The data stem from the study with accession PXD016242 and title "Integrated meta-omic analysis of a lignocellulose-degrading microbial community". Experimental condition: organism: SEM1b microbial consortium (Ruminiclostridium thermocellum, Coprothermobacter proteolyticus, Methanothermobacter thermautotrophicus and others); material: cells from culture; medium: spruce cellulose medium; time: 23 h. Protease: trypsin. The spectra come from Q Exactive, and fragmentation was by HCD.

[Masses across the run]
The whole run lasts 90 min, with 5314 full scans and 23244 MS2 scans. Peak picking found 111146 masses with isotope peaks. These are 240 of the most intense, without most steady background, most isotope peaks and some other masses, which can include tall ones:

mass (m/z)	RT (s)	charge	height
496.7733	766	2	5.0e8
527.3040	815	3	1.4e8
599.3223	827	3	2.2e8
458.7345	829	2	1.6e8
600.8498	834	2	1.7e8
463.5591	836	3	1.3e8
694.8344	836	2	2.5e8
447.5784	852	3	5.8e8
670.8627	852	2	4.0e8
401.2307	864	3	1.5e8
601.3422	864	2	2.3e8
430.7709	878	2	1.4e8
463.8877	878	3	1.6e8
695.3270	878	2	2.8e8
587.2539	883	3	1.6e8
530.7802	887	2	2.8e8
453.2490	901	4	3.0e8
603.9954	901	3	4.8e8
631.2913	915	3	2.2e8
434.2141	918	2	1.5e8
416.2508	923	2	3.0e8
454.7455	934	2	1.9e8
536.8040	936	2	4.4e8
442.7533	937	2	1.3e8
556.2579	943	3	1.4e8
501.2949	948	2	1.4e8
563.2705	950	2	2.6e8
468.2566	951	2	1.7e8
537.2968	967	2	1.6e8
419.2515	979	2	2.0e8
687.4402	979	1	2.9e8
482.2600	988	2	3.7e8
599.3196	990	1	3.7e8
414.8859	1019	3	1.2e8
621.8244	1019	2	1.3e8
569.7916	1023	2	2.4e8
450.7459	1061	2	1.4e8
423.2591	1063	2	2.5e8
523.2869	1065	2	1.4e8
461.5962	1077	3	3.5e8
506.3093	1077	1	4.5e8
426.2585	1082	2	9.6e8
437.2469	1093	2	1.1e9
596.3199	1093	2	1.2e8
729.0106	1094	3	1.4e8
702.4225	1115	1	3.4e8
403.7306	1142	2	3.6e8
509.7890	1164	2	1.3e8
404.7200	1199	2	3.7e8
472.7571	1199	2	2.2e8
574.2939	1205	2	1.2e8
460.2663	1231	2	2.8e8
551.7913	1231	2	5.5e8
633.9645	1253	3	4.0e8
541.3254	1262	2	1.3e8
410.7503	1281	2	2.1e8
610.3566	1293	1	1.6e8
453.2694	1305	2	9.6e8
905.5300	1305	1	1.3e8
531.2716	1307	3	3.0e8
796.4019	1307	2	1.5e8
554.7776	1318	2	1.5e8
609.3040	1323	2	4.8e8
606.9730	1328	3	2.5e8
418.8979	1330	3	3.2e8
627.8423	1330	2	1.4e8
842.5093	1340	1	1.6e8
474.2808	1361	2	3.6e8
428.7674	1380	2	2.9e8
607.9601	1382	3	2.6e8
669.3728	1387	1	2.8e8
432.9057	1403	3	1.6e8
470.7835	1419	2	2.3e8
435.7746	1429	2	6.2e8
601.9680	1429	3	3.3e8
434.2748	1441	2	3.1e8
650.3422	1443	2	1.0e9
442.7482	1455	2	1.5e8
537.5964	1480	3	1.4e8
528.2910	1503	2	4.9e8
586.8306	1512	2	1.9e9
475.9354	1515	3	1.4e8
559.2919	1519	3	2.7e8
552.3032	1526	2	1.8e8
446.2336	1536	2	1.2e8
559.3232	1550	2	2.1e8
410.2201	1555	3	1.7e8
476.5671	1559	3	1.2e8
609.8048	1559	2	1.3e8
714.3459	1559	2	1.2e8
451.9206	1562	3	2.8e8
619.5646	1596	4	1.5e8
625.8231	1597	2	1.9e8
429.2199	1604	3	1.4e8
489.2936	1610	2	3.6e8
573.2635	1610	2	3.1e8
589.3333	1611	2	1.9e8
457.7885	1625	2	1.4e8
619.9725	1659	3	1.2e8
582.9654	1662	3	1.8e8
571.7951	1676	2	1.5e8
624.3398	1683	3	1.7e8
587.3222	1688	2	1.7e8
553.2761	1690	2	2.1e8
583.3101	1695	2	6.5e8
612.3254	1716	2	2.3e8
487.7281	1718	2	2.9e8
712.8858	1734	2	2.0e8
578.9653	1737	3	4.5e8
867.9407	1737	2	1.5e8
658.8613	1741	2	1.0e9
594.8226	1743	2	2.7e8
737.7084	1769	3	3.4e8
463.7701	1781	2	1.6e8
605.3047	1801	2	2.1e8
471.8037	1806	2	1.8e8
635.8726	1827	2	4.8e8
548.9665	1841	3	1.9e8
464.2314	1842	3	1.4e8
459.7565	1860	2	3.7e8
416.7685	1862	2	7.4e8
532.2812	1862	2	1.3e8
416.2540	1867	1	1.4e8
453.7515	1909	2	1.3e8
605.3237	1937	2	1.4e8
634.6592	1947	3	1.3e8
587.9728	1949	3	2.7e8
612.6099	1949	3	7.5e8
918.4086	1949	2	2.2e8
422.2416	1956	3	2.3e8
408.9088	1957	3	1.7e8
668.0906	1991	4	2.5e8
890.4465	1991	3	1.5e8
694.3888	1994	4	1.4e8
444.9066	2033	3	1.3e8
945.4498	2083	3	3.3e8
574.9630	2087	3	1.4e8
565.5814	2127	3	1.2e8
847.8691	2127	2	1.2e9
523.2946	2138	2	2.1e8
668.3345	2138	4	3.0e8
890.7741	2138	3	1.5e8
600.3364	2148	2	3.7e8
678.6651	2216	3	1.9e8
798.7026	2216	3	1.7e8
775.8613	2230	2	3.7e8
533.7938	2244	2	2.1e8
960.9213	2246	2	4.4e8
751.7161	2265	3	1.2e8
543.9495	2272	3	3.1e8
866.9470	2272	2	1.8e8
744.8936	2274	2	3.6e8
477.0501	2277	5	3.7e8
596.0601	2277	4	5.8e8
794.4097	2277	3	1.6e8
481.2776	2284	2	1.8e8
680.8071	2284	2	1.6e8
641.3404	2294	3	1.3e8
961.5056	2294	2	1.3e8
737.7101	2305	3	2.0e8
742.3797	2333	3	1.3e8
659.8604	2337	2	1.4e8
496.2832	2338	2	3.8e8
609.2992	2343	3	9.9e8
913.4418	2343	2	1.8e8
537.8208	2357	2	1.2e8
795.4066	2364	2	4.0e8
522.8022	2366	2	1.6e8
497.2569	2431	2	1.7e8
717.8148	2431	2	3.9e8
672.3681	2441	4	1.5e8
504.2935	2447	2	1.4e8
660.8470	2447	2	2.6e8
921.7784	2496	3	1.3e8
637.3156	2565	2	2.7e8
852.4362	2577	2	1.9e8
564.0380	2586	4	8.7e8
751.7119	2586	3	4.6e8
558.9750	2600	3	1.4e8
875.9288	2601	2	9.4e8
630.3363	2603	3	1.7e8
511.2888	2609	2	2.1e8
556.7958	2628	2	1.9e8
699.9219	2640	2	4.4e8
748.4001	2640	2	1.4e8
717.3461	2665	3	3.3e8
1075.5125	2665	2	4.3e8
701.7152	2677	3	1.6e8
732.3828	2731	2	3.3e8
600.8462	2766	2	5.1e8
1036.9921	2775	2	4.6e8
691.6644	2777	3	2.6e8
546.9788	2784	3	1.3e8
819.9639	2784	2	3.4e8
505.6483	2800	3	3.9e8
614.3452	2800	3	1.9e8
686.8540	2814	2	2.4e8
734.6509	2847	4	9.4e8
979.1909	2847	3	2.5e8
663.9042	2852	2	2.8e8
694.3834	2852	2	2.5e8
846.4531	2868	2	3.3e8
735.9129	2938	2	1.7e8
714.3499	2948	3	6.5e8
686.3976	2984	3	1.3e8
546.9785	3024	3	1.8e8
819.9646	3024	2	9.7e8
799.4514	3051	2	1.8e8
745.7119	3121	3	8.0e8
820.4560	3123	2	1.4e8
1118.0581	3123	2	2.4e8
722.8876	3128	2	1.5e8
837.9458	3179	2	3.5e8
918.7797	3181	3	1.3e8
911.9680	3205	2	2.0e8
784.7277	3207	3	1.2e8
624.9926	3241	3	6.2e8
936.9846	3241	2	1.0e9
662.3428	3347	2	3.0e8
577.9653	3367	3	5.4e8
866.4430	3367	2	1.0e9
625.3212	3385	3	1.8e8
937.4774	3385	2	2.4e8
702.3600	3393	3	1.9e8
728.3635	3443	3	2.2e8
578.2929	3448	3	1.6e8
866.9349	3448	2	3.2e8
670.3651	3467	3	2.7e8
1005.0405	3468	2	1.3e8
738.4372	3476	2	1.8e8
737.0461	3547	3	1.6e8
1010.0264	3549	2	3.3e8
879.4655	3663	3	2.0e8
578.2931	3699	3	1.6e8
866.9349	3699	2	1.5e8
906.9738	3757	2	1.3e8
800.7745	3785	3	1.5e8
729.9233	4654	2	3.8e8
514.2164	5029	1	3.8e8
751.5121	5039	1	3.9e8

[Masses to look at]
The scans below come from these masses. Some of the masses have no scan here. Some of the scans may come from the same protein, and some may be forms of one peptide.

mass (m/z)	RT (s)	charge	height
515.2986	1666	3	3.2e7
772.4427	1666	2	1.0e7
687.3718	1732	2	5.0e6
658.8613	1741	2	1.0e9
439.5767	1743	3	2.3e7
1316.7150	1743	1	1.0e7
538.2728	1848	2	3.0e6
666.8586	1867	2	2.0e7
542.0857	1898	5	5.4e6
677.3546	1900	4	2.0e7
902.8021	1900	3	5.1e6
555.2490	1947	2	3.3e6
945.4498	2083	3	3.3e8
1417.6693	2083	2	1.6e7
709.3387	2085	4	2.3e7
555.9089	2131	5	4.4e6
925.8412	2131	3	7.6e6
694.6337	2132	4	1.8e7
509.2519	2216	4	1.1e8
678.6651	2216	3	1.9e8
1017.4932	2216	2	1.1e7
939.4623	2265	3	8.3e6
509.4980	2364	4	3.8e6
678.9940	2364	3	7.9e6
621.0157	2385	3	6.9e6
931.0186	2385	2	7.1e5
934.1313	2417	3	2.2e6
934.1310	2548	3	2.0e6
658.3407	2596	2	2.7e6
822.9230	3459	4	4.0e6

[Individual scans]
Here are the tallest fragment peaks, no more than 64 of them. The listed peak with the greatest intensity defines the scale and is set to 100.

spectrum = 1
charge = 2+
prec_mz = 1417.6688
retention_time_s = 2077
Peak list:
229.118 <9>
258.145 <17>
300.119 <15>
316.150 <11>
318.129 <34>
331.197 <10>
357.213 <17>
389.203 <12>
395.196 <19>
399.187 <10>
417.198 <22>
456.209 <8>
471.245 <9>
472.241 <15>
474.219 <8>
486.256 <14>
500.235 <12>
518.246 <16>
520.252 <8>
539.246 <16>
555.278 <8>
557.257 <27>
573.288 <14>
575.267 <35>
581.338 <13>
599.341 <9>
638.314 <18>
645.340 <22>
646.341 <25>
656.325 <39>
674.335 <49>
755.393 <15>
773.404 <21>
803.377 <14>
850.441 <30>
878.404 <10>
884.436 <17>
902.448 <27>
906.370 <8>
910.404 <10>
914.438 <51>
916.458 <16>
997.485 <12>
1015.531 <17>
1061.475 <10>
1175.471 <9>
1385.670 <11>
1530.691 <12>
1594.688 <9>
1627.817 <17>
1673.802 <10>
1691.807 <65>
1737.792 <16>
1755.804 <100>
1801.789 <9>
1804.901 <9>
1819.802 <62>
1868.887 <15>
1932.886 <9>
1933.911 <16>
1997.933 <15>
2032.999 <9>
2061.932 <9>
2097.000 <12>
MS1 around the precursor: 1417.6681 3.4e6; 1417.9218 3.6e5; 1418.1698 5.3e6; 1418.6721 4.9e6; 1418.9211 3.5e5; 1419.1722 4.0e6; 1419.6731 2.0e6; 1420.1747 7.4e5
Assigned peaks: VE internal 229.118, VTG internal 258.145, b3-H2O+ 300.119, TDV internal 316.150, b3+ 318.129, y3-CH4SO+ 331.197, VTGV internal 357.213, a4+ 389.203, y3+ 395.196, b4-H2O+ 399.187, b4+ 417.198, b5-H2O+ 500.235, b5+ 518.246, PGDHI internal 520.252, b6-H2O+ 557.257, b6+ 575.267, y5-CH4SO+ 581.338, y5+ 645.340, a7+ 646.341, b7-H2O+ 656.325, b7+ 674.335, b8-H2O+ 755.393, b8+ 773.404, y8-CH4SO+ 850.441, y16-CH4SO++ 878.404, b9-H2O+ 884.436, b9+ 902.448, y16++ 910.404, y8+ 914.438, b10+ 1015.531, prec-CH4SO++ 1385.670, y14-CH4SO+ 1530.691, y14+ 1594.688, y16-CH4SO+ 1755.804, y16-H2O+ 1801.789, y16+ 1819.802, y17-CH4SO+ 1868.887, y17+ 1932.886, y18-CH4SO+ 1997.933, y18+ 2061.932, y19-CH4SO+ 2097.000
Interpretation: TTDVTGVVELPQGTEM[Dioxidation]VMPGDHITM[Oxidation]K, unlikely, 20%; alternatively TTDVTGVVELPQGTEMVM[Dioxidation]PGDHITM[Oxidation]K, unlikely, 20%
These differ only in where the modification sits.

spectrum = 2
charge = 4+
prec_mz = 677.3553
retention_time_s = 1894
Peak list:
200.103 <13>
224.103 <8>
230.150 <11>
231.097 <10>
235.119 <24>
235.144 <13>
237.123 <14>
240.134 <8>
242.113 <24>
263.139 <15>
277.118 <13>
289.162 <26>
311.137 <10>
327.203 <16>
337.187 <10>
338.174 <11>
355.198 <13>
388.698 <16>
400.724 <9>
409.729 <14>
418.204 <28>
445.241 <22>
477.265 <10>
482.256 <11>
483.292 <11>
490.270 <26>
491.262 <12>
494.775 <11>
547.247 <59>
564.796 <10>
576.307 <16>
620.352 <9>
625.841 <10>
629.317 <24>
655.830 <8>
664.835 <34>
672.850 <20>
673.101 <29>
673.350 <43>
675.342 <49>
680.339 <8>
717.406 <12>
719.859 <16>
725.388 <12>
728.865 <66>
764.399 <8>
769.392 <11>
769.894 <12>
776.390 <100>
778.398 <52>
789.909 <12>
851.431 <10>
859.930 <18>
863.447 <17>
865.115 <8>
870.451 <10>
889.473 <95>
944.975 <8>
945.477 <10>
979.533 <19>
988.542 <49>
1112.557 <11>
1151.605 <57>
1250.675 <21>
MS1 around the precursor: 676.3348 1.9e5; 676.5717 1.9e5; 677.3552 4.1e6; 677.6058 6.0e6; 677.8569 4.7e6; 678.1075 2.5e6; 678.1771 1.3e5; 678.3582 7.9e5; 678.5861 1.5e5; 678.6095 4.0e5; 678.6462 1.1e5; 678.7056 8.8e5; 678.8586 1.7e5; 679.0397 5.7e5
Assigned peaks: AQ internal 200.103, b3-H2O+ 224.103, TK internal 230.150, PH internal 235.119, VY-CO internal 235.144, b3+ 242.113, VY internal 263.139, FE internal 277.118, y3+ 289.162, YF internal 311.137, a4+ 327.203, b4-H2O+ 337.187, y6++ 338.174, b4+ 355.198, y7++ 388.698, b8-H2O++ 400.724, b8++ 409.729, y4+ 418.204, y8++ 445.241, b9-H2O++ 482.256, b5+ 483.292, QVYV internal 490.270, b9++ 491.262, y9++ 494.775, y5+ 547.247, b10++ 564.796, y10++ 576.307, y11++ 625.841, b11++ 629.317, b12-H2O++ 655.830, b12++ 664.835, prec-H2O++++ 672.850, prec-NH3++++ 673.101, prec-NH3++++ isotope 673.350, y6+ 675.342, b7+ 717.406, b13-H2O++ 719.859, y13++ 725.388, b13++ 728.865, b14-H2O++ 769.392, b14-H2O++ isotope 769.894, y7+ 776.390, b14++ 778.398, y14++ 789.909, b15++ 859.930, y15++ 863.447, y23+++ 870.451, y8+ 889.473, y16++ 944.975, y16++ isotope 945.477, y9+ 988.542, y19++ 1112.557, y10+ 1151.605, y11+ 1250.675
Interpretation: PGSIKPHTYFEAQVYVLTKEEGGR, confident, 99%

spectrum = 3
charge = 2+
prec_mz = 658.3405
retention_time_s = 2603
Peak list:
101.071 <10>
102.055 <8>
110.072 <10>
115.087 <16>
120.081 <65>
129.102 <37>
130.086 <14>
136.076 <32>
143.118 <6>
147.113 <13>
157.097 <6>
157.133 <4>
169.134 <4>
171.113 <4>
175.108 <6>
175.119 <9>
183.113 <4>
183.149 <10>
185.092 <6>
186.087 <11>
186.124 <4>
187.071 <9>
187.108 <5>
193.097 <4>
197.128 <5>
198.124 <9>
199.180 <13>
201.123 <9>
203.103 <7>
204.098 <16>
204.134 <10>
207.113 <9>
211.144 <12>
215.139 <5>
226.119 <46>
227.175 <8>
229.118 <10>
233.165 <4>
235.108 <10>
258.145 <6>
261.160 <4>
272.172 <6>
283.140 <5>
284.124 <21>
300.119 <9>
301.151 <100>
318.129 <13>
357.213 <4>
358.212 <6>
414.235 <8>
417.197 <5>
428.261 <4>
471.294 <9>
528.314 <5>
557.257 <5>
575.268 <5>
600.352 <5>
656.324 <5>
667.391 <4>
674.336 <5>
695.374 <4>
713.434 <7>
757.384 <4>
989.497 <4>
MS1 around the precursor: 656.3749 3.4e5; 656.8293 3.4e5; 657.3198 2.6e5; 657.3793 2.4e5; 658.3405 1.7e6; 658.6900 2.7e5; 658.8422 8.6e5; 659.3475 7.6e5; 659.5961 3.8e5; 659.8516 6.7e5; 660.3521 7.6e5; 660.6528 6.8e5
Assigned peaks: immonium Q 101.071, immonium E 102.055, a2+ 175.108, b2-H2O+ 185.092, y2-H2O+ 186.087, y2-NH3+ 187.071, b2+ 203.103, y2+ 204.098, VTG internal 258.145, y3-H2O+ 283.140, y3-NH3+ 284.124, b3-H2O+ 300.119, y3+ 301.151, b3+ 318.129, VTGV internal 357.213, y4+ 414.235, b4+ 417.197, b6-H2O+ 557.257, b6+ 575.268, b7-H2O+ 656.324, b7+ 674.336
Interpretation: TTDVTGVVELPQG, confident, 99%

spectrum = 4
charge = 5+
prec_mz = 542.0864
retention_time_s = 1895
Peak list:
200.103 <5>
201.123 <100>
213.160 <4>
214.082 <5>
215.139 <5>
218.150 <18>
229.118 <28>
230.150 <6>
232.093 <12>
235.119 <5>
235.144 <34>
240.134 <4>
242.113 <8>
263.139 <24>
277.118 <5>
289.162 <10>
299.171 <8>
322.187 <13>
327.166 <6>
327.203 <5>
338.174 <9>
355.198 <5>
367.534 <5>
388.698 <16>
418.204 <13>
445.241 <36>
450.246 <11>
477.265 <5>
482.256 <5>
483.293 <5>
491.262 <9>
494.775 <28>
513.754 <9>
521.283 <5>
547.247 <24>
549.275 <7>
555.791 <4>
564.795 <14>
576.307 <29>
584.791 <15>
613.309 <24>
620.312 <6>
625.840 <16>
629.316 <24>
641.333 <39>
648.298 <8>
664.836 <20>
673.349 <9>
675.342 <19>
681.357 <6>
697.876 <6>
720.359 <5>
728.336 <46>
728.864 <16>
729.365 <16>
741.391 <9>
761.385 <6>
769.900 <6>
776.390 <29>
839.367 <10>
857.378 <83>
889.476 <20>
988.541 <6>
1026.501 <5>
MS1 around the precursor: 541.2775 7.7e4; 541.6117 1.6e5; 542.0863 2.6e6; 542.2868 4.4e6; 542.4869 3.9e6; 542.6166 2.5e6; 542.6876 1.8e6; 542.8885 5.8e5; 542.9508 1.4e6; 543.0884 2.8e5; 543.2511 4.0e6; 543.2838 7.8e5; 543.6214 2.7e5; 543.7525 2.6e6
Same neutral mass as scan 2, at another charge and at about the same time. The peaks in common include scan 2's y7+, y7++, y8+, y8++, y9+, y9++, y10++ and y11++.
Assigned peaks: b3+ 242.113, y3+ 289.162, AQV internal 299.171, a4+ 327.203, y6++ 338.174, b4+ 355.198, y7++ 388.698, y4+ 418.204, y8++ 445.241, b9-H2O++ 482.256, b5+ 483.293, b9++ 491.262, y9++ 494.775, y5+ 547.247, b10-H2O++ 555.791, b10++ 564.795, y10++ 576.307, b11-H2O++ 620.312, y11++ 625.840, b11++ 629.316, b12++ 664.836, y6+ 675.342, y12-NH3++ 681.357, b13++ 728.864, b13++ isotope 729.365, y7+ 776.390, y8+ 889.476, y9+ 988.541
Interpretation: PGSIKPHTYFEAQVYVLTKEEGGR, confident, 99%

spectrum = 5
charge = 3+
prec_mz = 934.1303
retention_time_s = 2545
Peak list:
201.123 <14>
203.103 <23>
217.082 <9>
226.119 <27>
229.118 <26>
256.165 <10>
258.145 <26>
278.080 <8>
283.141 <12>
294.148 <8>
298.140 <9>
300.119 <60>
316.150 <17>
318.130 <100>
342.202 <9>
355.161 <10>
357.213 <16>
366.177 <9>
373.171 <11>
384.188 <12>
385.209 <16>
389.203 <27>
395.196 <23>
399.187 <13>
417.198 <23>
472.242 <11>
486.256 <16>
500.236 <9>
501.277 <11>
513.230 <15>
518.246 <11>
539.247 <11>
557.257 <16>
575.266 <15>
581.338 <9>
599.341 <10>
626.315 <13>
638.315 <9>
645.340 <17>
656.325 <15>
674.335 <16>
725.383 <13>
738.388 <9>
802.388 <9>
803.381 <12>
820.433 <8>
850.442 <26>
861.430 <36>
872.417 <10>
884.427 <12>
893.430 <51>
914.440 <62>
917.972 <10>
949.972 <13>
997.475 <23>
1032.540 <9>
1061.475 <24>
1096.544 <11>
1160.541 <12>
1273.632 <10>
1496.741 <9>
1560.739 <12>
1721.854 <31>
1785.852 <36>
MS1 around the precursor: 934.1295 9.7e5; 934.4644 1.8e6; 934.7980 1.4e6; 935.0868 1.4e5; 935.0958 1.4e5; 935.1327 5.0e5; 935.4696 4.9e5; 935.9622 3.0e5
Assigned peaks: none made
Interpretation: not identified

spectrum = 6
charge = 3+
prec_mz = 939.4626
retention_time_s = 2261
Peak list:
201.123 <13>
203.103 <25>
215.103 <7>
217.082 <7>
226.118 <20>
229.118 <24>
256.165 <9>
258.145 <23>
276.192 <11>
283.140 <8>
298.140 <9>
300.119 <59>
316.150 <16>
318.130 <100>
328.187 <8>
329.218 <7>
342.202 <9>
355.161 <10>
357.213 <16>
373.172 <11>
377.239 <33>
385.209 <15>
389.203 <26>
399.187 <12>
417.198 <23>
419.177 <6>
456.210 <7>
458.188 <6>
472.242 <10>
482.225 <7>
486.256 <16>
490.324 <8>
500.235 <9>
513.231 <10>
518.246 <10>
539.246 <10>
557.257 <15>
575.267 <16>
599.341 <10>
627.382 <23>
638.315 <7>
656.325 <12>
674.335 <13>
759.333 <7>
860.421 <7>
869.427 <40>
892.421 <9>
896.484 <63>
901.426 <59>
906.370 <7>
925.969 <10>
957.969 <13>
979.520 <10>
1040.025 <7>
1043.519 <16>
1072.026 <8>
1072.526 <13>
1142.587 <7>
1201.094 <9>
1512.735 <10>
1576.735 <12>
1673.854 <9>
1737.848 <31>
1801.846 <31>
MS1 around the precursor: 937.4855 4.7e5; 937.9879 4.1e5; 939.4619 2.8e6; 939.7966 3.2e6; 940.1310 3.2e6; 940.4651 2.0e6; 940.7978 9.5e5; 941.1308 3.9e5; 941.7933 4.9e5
Assigned peaks: none made
Interpretation: unknown

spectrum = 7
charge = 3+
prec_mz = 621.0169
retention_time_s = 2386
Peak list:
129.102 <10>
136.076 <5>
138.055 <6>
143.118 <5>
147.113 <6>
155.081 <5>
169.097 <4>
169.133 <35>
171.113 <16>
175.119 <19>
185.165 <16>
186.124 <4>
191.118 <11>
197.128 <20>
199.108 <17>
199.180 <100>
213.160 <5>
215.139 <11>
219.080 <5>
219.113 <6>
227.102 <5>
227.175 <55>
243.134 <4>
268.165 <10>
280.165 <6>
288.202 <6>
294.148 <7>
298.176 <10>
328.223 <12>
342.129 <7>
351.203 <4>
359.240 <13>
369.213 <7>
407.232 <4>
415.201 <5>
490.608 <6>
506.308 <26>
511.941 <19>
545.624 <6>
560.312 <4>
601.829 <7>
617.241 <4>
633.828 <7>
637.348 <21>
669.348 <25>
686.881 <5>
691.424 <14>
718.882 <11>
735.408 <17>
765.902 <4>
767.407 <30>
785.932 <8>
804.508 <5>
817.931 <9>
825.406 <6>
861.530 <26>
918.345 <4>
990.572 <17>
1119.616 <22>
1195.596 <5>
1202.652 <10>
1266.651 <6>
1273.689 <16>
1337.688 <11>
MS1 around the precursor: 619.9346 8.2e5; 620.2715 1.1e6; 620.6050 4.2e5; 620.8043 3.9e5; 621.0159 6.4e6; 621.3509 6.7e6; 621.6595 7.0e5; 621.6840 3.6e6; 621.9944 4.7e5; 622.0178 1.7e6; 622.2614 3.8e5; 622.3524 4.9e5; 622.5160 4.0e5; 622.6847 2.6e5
Assigned peaks: VA-CO internal 143.118, PV-CO internal 169.133, VA internal 171.113, y1+ 175.119, FA-CO internal 191.118, PV internal 197.128, TP internal 199.108, a2+ 199.180, IT internal 215.139, AM[Oxidation] internal 219.080, FA internal 219.113, b2+ 227.175, PVA internal 268.165, TPV-H2O internal 280.165, y2+ 288.202, TPV internal 298.176, b3+ 328.223, y3+ 359.240, TPVA internal 369.213, PVAM[Oxidation] internal 415.201, y4+ 506.308, y13+++ 511.941, y14+++ 545.624, y9++ 560.312, y10-CH4SO++ 601.829, y10++ 633.828, y11-CH4SO++ 637.348, y11++ 669.348, y12-CH4SO++ 686.881, y5+ 691.424, y12++ 718.882, y13-CH4SO++ 735.408, y13++ 767.407, y14-CH4SO++ 785.932, y6+ 804.508, y14++ 817.931, y7+ 861.530, y8+ 990.572, y9+ 1119.616, y10-CH4SO+ 1202.652, y10+ 1266.651, y11-CH4SO+ 1273.689, y11+ 1337.688
Interpretation: LITPVAM[Oxidation]EEGLK[Carbamidomethyl]FAIR, probable, 90%

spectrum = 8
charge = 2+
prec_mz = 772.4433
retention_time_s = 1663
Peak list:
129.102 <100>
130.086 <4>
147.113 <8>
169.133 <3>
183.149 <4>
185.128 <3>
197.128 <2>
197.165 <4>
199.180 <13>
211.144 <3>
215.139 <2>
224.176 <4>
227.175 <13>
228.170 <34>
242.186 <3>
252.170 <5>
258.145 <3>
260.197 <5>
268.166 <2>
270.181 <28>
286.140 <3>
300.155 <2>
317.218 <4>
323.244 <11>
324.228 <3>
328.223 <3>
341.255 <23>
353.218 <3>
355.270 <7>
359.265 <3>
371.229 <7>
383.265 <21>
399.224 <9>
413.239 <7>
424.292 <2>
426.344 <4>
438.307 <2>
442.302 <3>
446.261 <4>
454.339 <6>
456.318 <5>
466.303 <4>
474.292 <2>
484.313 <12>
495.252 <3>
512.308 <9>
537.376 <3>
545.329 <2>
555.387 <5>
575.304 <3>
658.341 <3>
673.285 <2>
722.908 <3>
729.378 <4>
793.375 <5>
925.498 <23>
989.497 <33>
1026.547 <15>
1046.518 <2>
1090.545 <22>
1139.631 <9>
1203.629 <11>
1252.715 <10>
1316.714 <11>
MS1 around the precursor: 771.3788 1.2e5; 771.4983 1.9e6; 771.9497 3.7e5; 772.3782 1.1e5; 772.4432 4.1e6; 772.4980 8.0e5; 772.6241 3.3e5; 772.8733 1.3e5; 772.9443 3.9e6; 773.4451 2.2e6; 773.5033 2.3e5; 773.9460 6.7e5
Assigned peaks: y1-H2O+ 129.102, y1-NH3+ 130.086, y1+ 147.113, b2-NH3+ 211.144, b2+ 228.170, y2-H2O+ 242.186, y2+ 260.197, PVA internal 268.166, EGL internal 300.155, y3+ 317.218, b3-H2O+ 323.244, b3-NH3+ 324.228, LIT internal 328.223, b3+ 341.255, KLI internal 355.270, a4+ 426.344, y4+ 446.261, b4+ 454.339, KLIT internal 456.318, y9++ 495.252, b5-H2O+ 537.376, b5+ 555.387, y5+ 575.304, y6-CH4SO+ 658.341, PVAM[Oxidation]EE internal 673.285, y13++ 722.908, y7-CH4SO+ 729.378, y7+ 793.375, y9-CH4SO+ 925.498, y9+ 989.497, y10-CH4SO+ 1026.547, y10+ 1090.545, y11-CH4SO+ 1139.631, y11+ 1203.629, y12-CH4SO+ 1252.715, y12+ 1316.714
Interpretation: VKLITPVAM[Oxidation]EEGLK, confident, 99%

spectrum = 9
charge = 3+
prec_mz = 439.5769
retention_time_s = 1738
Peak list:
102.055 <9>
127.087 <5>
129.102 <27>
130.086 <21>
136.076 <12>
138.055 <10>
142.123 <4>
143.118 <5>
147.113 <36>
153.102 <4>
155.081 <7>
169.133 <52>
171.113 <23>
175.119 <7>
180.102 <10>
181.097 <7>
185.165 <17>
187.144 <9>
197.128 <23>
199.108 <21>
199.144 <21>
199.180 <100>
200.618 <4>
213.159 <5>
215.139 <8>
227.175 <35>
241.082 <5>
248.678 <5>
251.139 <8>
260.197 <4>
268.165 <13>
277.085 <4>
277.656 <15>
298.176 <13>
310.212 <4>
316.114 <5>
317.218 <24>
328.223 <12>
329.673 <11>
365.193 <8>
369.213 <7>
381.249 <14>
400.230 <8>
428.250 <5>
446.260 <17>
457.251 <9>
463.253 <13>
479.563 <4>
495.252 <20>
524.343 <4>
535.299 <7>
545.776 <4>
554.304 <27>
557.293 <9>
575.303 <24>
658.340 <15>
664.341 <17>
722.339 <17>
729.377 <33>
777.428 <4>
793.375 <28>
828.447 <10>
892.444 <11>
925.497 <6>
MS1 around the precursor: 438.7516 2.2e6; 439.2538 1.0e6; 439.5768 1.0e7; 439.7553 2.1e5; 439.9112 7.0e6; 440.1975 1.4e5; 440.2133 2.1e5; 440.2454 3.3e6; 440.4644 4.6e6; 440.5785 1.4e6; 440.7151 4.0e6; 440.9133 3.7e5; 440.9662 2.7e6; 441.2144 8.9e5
Relative to scan 8, the neutral mass is about 227.16 Da lighter. The peaks in common include that scan's y1+, y2+, y3+, y4+, y5+, y7+ and y9++. Moved by the same mass: that scan's b4+ to 227.175 (b2+ here), b5+ to 328.223 (b3+ here).
Assigned peaks: immonium E 102.055, y1-H2O+ 129.102, y1-NH3+ 130.086, VA-CO internal 143.118, y1+ 147.113, PV-CO internal 169.133, VA internal 171.113, TP-H2O internal 181.097, IT-CO internal 187.144, PV internal 197.128, TP internal 199.108, a2+ 199.180, IT internal 215.139, b2+ 227.175, y2+ 260.197, PVA internal 268.165, M[Oxidation]E internal 277.085, TPV internal 298.176, b3-H2O+ 310.212, EEG internal 316.114, y3+ 317.218, b3+ 328.223, TPVA internal 369.213, y4-H2O+ 428.250, y4+ 446.260, y9-CH4SO++ 463.253, y9++ 495.252, b5+ 524.343, y10++ 545.776, y5-H2O+ 557.293, y5+ 575.303, y6-CH4SO+ 658.340, y6+ 722.339, y7-CH4SO+ 729.377, y7+ 793.375, y8-CH4SO+ 828.447, y8+ 892.444, y9-CH4SO+ 925.497
Interpretation: LITPVAM[Oxidation]EEGLK, confident, 99%

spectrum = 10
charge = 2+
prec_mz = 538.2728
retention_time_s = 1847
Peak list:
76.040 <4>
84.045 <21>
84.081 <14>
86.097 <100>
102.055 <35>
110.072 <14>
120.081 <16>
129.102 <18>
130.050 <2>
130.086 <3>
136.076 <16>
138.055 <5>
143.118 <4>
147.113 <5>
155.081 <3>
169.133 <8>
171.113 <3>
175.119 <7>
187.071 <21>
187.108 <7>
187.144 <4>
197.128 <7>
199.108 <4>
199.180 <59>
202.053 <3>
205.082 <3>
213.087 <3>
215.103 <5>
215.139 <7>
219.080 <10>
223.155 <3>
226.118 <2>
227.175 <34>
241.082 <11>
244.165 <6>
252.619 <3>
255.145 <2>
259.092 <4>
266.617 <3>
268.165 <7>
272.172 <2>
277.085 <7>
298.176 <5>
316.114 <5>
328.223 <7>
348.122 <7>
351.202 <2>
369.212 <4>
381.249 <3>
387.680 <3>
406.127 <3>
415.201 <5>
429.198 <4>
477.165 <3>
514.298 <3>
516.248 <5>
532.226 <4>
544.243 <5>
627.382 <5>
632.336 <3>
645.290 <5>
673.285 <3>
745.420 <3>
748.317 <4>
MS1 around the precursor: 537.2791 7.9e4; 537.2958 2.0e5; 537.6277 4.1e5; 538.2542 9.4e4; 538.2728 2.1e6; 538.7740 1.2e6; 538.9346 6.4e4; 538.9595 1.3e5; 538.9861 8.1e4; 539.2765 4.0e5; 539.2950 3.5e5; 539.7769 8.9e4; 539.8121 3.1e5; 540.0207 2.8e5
Assigned peaks: y1+ 76.040, immonium E-H2O 84.045, immonium L/I 86.097, immonium E 102.055, VA-CO internal 143.118, PV-CO internal 169.133, VA internal 171.113, y2-H2O+ 187.071, IT-CO internal 187.144, PV internal 197.128, TP internal 199.108, a2+ 199.180, y2+ 205.082, IT internal 215.139, AM[Oxidation] internal 219.080, b2+ 227.175, EE-H2O internal 241.082, EE internal 259.092, PVA internal 268.165, M[Oxidation]E internal 277.085, TPV internal 298.176, y3-H2O+ 316.114, b3+ 328.223, AM[Oxidation]E internal 348.122, TPVA internal 369.212, M[Oxidation]EE internal 406.127, PVAM[Oxidation] internal 415.201, AM[Oxidation]EE internal 477.165, PVAM[Oxidation]E internal 544.243, PVAM[Oxidation]EE internal 673.285, y7+ 748.317
Interpretation: LITPVAM[Oxidation]EEG, unlikely, 35%

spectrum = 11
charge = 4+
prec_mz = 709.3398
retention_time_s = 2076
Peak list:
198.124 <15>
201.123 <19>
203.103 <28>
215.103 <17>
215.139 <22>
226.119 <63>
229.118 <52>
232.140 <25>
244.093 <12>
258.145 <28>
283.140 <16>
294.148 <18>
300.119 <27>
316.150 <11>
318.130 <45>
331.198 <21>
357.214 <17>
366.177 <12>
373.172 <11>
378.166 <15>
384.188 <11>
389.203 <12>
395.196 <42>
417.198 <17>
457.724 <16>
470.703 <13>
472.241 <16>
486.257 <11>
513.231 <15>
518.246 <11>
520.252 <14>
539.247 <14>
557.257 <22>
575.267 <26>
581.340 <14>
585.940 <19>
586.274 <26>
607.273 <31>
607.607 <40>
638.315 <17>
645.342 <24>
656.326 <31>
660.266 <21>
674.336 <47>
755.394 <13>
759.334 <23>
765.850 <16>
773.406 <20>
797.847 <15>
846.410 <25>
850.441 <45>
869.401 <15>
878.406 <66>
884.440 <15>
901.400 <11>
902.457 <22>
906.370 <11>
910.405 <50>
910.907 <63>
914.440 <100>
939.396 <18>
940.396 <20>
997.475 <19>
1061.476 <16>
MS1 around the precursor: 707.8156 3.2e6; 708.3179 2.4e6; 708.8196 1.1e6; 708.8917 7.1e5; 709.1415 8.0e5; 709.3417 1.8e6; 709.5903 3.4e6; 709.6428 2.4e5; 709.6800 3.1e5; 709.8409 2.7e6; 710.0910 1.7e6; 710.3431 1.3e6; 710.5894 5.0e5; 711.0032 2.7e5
Against scan 3, this peptide measures about 1518.66 Da heavier. The peaks in common include that scan's b2+, b3+, b4+, b6+ and b7+.
Assigned peaks: PQ-CO internal 198.124, VT internal 201.123, b2+ 203.103, DV internal 215.103, IT internal 215.139, PQ internal 226.119, VE internal 229.118, VTG internal 258.145, PQG internal 283.140, y2+ 294.148, b3-H2O+ 300.119, TDV internal 316.150, b3+ 318.130, y3-CH4SO+ 331.198, VTGV internal 357.214, DHI internal 366.177, DVTG internal 373.172, y3-NH3+ 378.166, PQGT internal 384.188, a4+ 389.203, y3+ 395.196, b4+ 417.198, y8++ 457.724, y13+++ 513.231, b5+ 518.246, PGDHI internal 520.252, b6-H2O+ 557.257, b6+ 575.267, y5-CH4SO+ 581.340, y16+++ 607.273, y16+++ isotope 607.607, y5+ 645.342, b7-H2O+ 656.326, b7+ 674.336, b8-H2O+ 755.394, y14-CH4SO++ 765.850, b8+ 773.406, y14++ 797.847, y8-CH4SO+ 850.441, y16-CH4SO++ 878.406, b9-H2O+ 884.440, y16-H2O++ 901.400, y16++ 910.405, y16++ isotope 910.907, y8+ 914.440
Interpretation: TTDVTGVVELPQGTEMVM[Dioxidation]PGDHITM[Oxidation]K, likely, 65%; alternatively TTDVTGVVELPQGTEM[Dioxidation]VMPGDHITM[Oxidation]K, unlikely, 25%
These differ only in where the modification sits.

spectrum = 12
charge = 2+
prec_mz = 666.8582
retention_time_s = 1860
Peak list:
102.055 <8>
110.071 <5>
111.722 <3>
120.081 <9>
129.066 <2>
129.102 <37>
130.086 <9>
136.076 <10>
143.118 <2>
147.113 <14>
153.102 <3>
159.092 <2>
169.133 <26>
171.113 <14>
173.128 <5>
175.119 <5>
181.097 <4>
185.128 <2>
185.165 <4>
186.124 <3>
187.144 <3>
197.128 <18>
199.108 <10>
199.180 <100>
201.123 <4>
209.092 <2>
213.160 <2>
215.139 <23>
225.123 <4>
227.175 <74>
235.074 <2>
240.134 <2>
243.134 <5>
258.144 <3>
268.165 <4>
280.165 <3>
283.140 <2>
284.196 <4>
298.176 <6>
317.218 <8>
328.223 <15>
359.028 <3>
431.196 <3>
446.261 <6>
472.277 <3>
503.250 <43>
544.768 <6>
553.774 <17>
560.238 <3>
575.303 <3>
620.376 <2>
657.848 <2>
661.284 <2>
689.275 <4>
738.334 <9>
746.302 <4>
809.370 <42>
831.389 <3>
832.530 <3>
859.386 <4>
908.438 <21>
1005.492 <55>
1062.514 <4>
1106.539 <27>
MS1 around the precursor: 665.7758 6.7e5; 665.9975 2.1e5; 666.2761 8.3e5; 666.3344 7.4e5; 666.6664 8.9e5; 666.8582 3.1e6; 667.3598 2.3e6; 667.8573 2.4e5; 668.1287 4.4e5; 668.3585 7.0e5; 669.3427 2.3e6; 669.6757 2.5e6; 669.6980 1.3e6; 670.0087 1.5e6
Relative to scan 9, the neutral mass is about 15.99 Da heavier. Recurring here: scan 9's b2+, b3+, y1+, y3+, y4+ and y5+. Shifted by that mass, divided by the ion's charge: scan 9's y6+ to 738.334, y7+ to 809.370, y8+ to 908.438, y9++ to 503.250, y10++ to 553.774.
Assigned peaks: immonium E 102.055, y1-H2O+ 129.102, y1-NH3+ 130.086, VA-CO internal 143.118, y1+ 147.113, PV-CO internal 169.133, VA internal 171.113, TP-H2O internal 181.097, IT-CO internal 187.144, PV internal 197.128, TP internal 199.108, a2+ 199.180, IT internal 215.139, b2+ 227.175, AM[Dioxidation] internal 235.074, PVA internal 268.165, TPV-H2O internal 280.165, TPV internal 298.176, y3+ 317.218, b3+ 328.223, PVAM[Dioxidation] internal 431.196, y4+ 446.261, y9++ 503.250, y10-H2O++ 544.768, y10++ 553.774, PVAM[Dioxidation]E internal 560.238, y5+ 575.303, prec-H2O++ 657.848, y6+ 738.334, y7+ 809.370, y8+ 908.438, y9+ 1005.492, y10+ 1106.539
Interpretation: LITPVAM[Dioxidation]EEGLK, probable, 90%

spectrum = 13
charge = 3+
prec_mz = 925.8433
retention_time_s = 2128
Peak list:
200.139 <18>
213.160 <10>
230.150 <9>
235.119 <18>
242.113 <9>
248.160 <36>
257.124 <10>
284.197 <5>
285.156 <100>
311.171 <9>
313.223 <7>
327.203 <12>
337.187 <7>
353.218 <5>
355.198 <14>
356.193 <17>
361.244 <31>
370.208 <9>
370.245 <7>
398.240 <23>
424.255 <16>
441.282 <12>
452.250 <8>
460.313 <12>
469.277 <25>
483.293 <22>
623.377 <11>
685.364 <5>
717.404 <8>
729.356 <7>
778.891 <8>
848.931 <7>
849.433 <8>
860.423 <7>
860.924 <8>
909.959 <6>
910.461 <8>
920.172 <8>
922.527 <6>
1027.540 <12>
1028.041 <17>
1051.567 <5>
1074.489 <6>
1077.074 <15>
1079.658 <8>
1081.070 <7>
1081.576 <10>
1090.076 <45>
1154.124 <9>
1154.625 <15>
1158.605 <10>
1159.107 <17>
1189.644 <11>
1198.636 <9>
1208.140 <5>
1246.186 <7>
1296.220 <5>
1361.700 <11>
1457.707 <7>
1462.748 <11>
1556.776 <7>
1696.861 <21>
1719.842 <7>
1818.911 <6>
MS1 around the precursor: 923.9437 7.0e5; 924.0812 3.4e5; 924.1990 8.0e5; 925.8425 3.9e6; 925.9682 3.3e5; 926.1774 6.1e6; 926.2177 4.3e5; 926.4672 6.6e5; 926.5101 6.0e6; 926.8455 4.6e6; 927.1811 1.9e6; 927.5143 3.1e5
Assigned peaks: AK internal 200.139, VL internal 213.160, y2-H2O+ 230.150, PH internal 235.119, PGS internal 242.113, y2+ 248.160, VLA internal 284.197, b3+ 285.156, LAK internal 313.223, PGSI internal 355.198, y3+ 361.244, KPGS internal 370.208, a4+ 370.245, b4+ 398.240, a5+ 441.282, b5-NH3+ 452.250, y4+ 460.313, b5+ 469.277, PGSIK internal 483.293, y5+ 623.377, y14++ 848.931, y14++ isotope 849.433, prec-NH3+++ 920.172, y8+ 922.527, b19++ 1027.540, b19++ isotope 1028.041, y9+ 1051.567, b20++ 1077.074, b11+ 1079.658, y19-H2O++ 1081.070, y19-H2O++ isotope 1081.576, y19++ 1090.076, y20++ 1154.124, y20++ isotope 1154.625, b21++ 1158.605, b21++ isotope 1159.107, y21++ 1189.644, y10+ 1198.636, b22++ 1208.140, y22++ 1246.186, y11+ 1361.700, y12+ 1462.748, y14+ 1696.861
Interpretation: GQVLAKPGSIKPHTYFEAQ[Deamidated]VYVLTK, probable, 95%

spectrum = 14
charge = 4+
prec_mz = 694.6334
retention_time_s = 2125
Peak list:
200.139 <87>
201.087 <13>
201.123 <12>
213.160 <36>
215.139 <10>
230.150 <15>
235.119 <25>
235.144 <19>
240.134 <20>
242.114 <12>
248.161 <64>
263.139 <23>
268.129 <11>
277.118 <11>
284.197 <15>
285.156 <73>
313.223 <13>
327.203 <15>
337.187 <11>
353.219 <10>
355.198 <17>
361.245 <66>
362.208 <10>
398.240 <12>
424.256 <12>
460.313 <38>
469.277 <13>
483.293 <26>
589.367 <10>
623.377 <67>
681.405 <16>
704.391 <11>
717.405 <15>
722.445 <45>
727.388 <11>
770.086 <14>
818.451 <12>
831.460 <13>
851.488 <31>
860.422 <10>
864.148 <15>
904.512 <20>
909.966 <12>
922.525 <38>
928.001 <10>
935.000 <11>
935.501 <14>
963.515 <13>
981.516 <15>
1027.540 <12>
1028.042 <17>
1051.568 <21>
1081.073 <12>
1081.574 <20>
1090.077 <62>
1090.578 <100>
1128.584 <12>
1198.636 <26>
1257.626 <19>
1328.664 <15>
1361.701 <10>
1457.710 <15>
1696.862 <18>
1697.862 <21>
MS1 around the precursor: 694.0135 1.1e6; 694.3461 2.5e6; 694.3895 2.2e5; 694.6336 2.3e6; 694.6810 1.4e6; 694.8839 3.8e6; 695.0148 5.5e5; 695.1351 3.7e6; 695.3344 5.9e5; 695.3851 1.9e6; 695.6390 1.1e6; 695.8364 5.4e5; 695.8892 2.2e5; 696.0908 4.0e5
The same neutral mass as scan 13, at another charge and at about the same time. The peaks in common include that scan's y4+, y5+, y8+, y9+, y10+, y11+, y14+ and y19++.
Assigned peaks: AK internal 200.139, EA internal 201.087, SI internal 201.123, VL internal 213.160, LT internal 215.139, y2-H2O+ 230.150, PH internal 235.119, VY-CO internal 235.144, PGS internal 242.114, y2+ 248.161, VY internal 263.139, b3-NH3+ 268.129, FE internal 277.118, VLA internal 284.197, b3+ 285.156, LAK internal 313.223, PGSI internal 355.198, y3+ 361.245, VYV internal 362.208, b4+ 398.240, y4+ 460.313, b5+ 469.277, PGSIK internal 483.293, y5+ 623.377, y6+ 722.445, y7+ 851.488, y23+++ 864.148, y8-H2O+ 904.512, y8+ 922.525, b19++ 1027.540, b19++ isotope 1028.042, y9+ 1051.568, y19-H2O++ 1081.073, y19-H2O++ isotope 1081.574, y19++ 1090.077, y19++ isotope 1090.578, y10+ 1198.636, y11+ 1361.701, y14+ 1696.862, y14+ isotope 1697.862
Interpretation: GQVLAKPGSIKPHTYFEAQ[Deamidated]VYVLTK, confident, 99%

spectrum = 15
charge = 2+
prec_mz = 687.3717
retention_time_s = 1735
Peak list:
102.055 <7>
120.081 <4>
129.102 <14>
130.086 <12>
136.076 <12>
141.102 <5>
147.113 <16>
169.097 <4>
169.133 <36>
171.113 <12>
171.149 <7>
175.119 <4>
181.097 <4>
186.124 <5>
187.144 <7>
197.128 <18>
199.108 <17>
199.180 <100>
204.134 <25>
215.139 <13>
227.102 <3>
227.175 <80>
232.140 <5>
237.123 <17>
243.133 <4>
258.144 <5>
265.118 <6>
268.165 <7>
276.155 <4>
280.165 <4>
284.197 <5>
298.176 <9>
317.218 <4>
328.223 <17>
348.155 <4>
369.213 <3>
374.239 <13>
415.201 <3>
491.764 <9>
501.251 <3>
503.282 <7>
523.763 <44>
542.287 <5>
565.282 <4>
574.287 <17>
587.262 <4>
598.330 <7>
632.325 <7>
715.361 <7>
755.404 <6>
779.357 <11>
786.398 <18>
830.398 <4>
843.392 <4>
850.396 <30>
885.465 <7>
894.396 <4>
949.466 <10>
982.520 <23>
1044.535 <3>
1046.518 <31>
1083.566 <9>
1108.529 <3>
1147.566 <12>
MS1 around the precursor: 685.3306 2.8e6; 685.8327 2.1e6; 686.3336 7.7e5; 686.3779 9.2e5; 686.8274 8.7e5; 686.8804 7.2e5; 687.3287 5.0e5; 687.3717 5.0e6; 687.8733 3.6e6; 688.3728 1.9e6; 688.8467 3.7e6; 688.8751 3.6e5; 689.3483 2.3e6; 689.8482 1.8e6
Assigned peaks: immonium E 102.055, PV-CO internal 169.133, VA internal 171.113, TP-H2O internal 181.097, y1-H2O+ 186.124, IT-CO internal 187.144, PV internal 197.128, TP internal 199.108, a2+ 199.180, y1+ 204.134, IT internal 215.139, b2+ 227.175, PVA internal 268.165, TPV-H2O internal 280.165, TPV internal 298.176, y2+ 317.218, b3+ 328.223, TPVA internal 369.213, y3+ 374.239, PVAM[Oxidation] internal 415.201, y9-CH4SO++ 491.764, y4+ 503.282, y9++ 523.763, y10-CH4SO++ 542.287, y10-H2O++ 565.282, y10++ 574.287, y5+ 632.325, y6-CH4SO+ 715.361, y6+ 779.357, y7-CH4SO+ 786.398, y7+ 850.396, y8-CH4SO+ 885.465, y8+ 949.466, y9-CH4SO+ 982.520, y9+ 1046.518, y10-CH4SO+ 1083.566, y10+ 1147.566
Interpretation: LITPVAM[Oxidation]EEGLK[Carbamidomethyl], possible, 45%; alternatively LITPVAM[Oxidation]EE[Carbamidomethyl]GLK, unlikely, 10%
These differ only in where the modification sits.

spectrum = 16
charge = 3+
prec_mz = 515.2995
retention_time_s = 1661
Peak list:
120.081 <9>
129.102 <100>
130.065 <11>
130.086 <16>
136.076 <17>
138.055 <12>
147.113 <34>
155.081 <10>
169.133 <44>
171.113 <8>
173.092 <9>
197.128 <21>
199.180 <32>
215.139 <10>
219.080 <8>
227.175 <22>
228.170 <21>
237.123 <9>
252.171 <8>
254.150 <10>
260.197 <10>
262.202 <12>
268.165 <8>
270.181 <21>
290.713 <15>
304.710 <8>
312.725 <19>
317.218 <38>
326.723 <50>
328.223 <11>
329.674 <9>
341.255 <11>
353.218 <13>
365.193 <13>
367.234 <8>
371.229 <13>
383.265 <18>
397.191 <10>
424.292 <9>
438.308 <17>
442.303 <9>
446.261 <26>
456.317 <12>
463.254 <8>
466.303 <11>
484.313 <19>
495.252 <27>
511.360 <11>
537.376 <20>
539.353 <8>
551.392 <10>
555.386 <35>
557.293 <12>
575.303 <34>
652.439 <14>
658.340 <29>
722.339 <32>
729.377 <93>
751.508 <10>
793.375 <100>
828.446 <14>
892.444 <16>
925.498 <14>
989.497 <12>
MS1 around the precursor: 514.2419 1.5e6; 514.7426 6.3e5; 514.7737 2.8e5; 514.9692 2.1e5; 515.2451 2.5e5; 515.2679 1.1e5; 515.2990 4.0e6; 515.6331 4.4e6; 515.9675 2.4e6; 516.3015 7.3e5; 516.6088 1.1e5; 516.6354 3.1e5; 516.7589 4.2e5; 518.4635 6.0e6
Same neutral mass as scan 8, in a different charge state and at about the same time. The peaks in common include that scan's y1+, y2+, y3+, y4+, y5+, y7+, y9+ and y9++.
Assigned peaks: y1-H2O+ 129.102, y1-NH3+ 130.086, y1+ 147.113, PV-CO internal 169.133, VA internal 171.113, PV internal 197.128, LI-CO internal 199.180, IT internal 215.139, AM[Oxidation] internal 219.080, LI internal 227.175, b2+ 228.170, y2+ 260.197, PVA internal 268.165, y3+ 317.218, b6++ 326.723, LIT internal 328.223, b3+ 341.255, y7-CH4SO++ 365.193, y7++ 397.191, y4+ 446.261, KLIT internal 456.317, y9-CH4SO++ 463.254, y9++ 495.252, b5-H2O+ 537.376, b5+ 555.386, y5-H2O+ 557.293, y5+ 575.303, b6+ 652.439, y6-CH4SO+ 658.340, y6+ 722.339, y7-CH4SO+ 729.377, b7+ 751.508, y7+ 793.375, y8-CH4SO+ 828.446, y8+ 892.444, y9-CH4SO+ 925.498, y9+ 989.497
Interpretation: VKLITPVAM[Oxidation]EEGLK, probable, 85%; alternatively VKLTIPVAM[Oxidation]EEGLK, unlikely, 10%
Two adjacent residues could be the other way round.

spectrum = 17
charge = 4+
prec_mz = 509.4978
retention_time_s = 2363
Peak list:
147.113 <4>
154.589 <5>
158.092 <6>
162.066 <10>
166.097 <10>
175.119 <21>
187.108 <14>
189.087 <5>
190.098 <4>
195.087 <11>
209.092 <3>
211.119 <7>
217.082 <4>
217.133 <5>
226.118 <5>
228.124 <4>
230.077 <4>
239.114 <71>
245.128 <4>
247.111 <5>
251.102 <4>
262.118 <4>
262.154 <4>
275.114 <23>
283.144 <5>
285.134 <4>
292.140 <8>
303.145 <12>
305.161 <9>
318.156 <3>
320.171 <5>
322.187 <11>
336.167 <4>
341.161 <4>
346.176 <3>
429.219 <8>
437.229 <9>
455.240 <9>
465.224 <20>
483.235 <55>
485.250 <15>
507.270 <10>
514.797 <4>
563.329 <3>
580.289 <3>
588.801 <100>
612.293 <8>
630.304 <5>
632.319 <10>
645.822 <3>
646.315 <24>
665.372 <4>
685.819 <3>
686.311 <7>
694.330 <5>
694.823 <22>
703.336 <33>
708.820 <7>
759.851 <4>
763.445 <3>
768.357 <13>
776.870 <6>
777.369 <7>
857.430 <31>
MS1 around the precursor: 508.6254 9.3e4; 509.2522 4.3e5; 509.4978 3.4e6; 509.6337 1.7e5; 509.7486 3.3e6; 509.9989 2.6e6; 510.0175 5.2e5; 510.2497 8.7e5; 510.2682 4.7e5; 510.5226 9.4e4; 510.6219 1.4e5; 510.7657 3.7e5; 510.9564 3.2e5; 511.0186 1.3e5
Assigned peaks: y1-NH3+ 158.092, y1+ 175.119, a2+ 211.119, PF-CO internal 217.133, PQ internal 226.118, NN[Deamidated] internal 230.077, b2+ 239.114, PF internal 245.128, FN internal 262.118, y2-NH3+ 305.161, b3-H2O+ 318.156, YR internal 320.171, y2+ 322.187, b3+ 336.167, TPF internal 346.176, y6++ 429.219, a4+ 455.240, b4-H2O+ 465.224, b4+ 483.235, y3+ 485.250, y7++ 507.270, y8-NH3++ 580.289, y8++ 588.801, b5-H2O+ 612.293, b5+ 630.304, y4+ 632.319, y9++ 646.315, y10-NH3++ 694.823, y10++ 703.336, y11-NH3++ 768.357, y11++ 776.870, y11++ isotope 777.369, y6+ 857.430
Interpretation: HTPFFNN[Deamidated]YRPQFYFR, probable, 95%

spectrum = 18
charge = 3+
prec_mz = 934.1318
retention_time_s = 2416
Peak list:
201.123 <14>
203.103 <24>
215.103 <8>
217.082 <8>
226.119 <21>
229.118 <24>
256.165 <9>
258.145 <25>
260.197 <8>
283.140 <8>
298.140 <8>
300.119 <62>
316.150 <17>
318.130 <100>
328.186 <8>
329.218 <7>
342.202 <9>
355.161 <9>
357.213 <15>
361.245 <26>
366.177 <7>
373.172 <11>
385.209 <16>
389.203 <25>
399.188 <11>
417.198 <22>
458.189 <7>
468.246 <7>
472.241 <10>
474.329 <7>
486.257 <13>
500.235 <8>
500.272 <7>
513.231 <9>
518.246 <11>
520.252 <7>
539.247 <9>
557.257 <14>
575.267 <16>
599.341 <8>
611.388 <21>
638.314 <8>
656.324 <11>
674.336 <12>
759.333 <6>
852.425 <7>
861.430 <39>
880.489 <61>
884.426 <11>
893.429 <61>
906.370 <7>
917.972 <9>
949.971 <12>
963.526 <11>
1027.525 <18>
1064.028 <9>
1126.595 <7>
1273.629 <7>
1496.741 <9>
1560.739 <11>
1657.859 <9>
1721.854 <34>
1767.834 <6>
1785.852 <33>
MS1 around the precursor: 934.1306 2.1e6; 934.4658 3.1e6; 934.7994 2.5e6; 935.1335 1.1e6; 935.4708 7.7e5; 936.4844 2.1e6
Assigned peaks: none made
Interpretation: no peptide assigned

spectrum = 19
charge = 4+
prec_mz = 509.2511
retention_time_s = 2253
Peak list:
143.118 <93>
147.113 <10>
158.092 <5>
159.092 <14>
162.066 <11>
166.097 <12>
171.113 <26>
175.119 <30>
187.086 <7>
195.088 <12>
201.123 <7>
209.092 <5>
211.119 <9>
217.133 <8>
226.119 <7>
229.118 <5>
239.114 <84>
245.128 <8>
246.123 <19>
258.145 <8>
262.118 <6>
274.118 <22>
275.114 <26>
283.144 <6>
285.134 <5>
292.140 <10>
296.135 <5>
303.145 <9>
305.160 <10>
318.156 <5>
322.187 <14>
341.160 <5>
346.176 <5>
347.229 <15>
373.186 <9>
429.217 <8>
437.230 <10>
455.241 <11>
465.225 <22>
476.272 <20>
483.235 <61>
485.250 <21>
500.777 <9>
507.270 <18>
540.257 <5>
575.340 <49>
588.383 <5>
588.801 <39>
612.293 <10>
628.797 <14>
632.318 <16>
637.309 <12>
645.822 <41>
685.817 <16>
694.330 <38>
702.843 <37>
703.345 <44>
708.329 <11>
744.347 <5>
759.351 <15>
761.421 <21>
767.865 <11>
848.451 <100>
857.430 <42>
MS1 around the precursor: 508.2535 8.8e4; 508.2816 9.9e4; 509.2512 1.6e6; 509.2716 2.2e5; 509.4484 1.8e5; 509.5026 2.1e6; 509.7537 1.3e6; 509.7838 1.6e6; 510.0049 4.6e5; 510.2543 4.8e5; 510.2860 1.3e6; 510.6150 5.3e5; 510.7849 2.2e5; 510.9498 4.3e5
Relative to scan 17, the neutral mass is about 0.99 Da lighter. Recurring here: scan 17's y1+, y2+, y3+, y4+, y6+, y6++, y7++ and y8++. Moved by the same mass, divided by the ion's charge: that scan's y9++ to 645.822, y10++ to 702.843.
Assigned peaks: y1-NH3+ 158.092, y1+ 175.119, a2+ 211.119, PF-CO internal 217.133, PQ internal 226.119, b2+ 239.114, PF internal 245.128, FN internal 262.118, y2-NH3+ 305.160, b3-H2O+ 318.156, y2+ 322.187, TPF internal 346.176, PQF internal 373.186, y6++ 429.217, a4+ 455.241, b4-H2O+ 465.225, b4+ 483.235, y3+ 485.250, y7++ 507.270, y8++ 588.801, b5-H2O+ 612.293, b10-H2O++ 628.797, y4+ 632.318, y9-NH3++ 637.309, y9++ 645.822, y10-NH3++ 694.330, y10++ 702.843, y10++ isotope 703.345, b6+ 744.347, y11-NH3++ 767.865, y6+ 857.430
Interpretation: HTPFFNNYRPQFYFR, confident, 99%

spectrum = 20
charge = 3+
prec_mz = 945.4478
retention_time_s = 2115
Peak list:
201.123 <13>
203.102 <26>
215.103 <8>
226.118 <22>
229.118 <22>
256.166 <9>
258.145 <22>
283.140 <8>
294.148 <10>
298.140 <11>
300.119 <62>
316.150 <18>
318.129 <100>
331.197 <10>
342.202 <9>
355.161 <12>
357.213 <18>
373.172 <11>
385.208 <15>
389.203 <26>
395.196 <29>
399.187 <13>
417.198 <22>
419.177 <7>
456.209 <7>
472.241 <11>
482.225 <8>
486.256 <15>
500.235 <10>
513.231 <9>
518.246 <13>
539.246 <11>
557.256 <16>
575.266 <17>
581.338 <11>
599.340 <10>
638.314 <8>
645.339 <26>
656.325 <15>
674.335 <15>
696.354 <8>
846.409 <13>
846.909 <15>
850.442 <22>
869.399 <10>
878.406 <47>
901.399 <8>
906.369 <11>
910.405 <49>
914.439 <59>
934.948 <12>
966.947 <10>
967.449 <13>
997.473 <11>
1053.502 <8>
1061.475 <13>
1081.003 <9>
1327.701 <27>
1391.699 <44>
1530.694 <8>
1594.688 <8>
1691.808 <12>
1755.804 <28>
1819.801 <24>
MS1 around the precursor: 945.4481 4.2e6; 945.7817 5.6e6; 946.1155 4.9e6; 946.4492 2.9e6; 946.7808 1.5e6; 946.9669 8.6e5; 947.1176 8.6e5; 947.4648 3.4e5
Compared with scan 3, the neutral mass is about 1518.66 Da heavier. Recurring here: scan 3's b2+, b3+, b4+, b6+ and b7+. Shifted by that mass: that scan's y3+ to 1819.801 (y16+ here).
Assigned peaks: VT internal 201.123, b2+ 203.102, DV internal 215.103, PQ internal 226.118, VE internal 229.118, GVV internal 256.166, VTG internal 258.145, PQG internal 283.140, y2+ 294.148, TDV-H2O internal 298.140, b3-H2O+ 300.119, TDV internal 316.150, b3+ 318.129, y3-CH4SO+ 331.197, VEL internal 342.202, VTGV internal 357.213, DVTG internal 373.172, GVVE internal 385.208, a4+ 389.203, y3+ 395.196, b4-H2O+ 399.187, b4+ 417.198, b5-H2O+ 500.235, PQGTE internal 513.231, b5+ 518.246, b6-H2O+ 557.256, b6+ 575.266, y5-CH4SO+ 581.338, y5+ 645.339, b7-H2O+ 656.325, b7+ 674.335, y8-CH4SO+ 850.442, y16-CH4SO++ 878.406, y16-H2O++ 901.399, y16++ 910.405, y8+ 914.439, y17-CH4SO++ 934.948, y17++ 966.947, y17++ isotope 967.449, y19++ 1081.003, y14-CH4SO+ 1530.694, y14+ 1594.688, y16-CH4SO+ 1755.804, y16+ 1819.801
Interpretation: TTDVTGVVELPQGTEMVM[Dioxidation]PGDHITM[Oxidation]K, likely, 65%; alternatively TTDVTGVVELPQGTEM[Dioxidation]VMPGDHITM[Oxidation]K, unlikely, 25%
These differ only in where the modification sits.

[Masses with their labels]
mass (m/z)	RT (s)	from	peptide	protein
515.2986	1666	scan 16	VKLITPVAM[Oxidation]EEGLK	tuf
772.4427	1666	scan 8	VKLITPVAM[Oxidation]EEGLK	tuf
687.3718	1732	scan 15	LITPVAM[Oxidation]EEGLK[Carbamidomethyl] (only a guess)	tuf, if the peptide is right
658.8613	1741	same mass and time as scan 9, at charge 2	LITPVAM[Oxidation]EEGLK	tuf
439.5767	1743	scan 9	LITPVAM[Oxidation]EEGLK	tuf
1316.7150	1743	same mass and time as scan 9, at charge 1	LITPVAM[Oxidation]EEGLK	tuf
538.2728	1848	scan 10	LITPVAM[Oxidation]EEG (only a guess)	tuf, if the peptide is right
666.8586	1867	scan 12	LITPVAM[Dioxidation]EEGLK	tuf
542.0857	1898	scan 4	PGSIKPHTYFEAQVYVLTKEEGGR	tuf
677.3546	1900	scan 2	PGSIKPHTYFEAQVYVLTKEEGGR	tuf
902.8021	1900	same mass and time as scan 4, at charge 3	PGSIKPHTYFEAQVYVLTKEEGGR	tuf
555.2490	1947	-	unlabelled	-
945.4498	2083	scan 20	TTDVTGVVELPQGTEMVM[Dioxidation]PGDHITM[Oxidation]K (site uncertain)	tuf
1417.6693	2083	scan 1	TTDVTGVVELPQGTEM[Dioxidation]VMPGDHITM[Oxidation]K (only a guess)	tuf, if the peptide is right
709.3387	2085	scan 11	TTDVTGVVELPQGTEMVM[Dioxidation]PGDHITM[Oxidation]K (site uncertain)	tuf
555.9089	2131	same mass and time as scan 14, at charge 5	GQVLAKPGSIKPHTYFEAQ[Deamidated]VYVLTK	tuf
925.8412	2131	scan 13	GQVLAKPGSIKPHTYFEAQ[Deamidated]VYVLTK	tuf
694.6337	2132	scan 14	GQVLAKPGSIKPHTYFEAQ[Deamidated]VYVLTK	tuf
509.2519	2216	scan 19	HTPFFNNYRPQFYFR	tuf
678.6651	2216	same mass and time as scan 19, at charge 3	HTPFFNNYRPQFYFR	tuf
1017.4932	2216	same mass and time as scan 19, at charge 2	HTPFFNNYRPQFYFR	tuf
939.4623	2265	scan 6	unlabelled	-
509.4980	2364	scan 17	HTPFFNN[Deamidated]YRPQFYFR	tuf
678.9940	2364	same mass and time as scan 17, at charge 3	HTPFFNN[Deamidated]YRPQFYFR	tuf
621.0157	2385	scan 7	LITPVAM[Oxidation]EEGLK[Carbamidomethyl]FAIR	tuf
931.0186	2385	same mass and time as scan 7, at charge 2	LITPVAM[Oxidation]EEGLK[Carbamidomethyl]FAIR	tuf
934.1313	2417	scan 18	unlabelled	-
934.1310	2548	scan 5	unlabelled	-
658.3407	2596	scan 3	TTDVTGVVELPQG	tuf
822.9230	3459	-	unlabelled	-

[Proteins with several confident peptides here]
- Scans 2, 3, 4, 7, 8, 9, 11, 12, 13, 14, 16, 17, 19 and 20: 8 peptides of Elongation factor Tu (tuf, A3DJ00, Acetivibrio thermocellus). These scans cover residues 296-384 of its 400 residues. Scans 1, 10 and 15 may belong here too.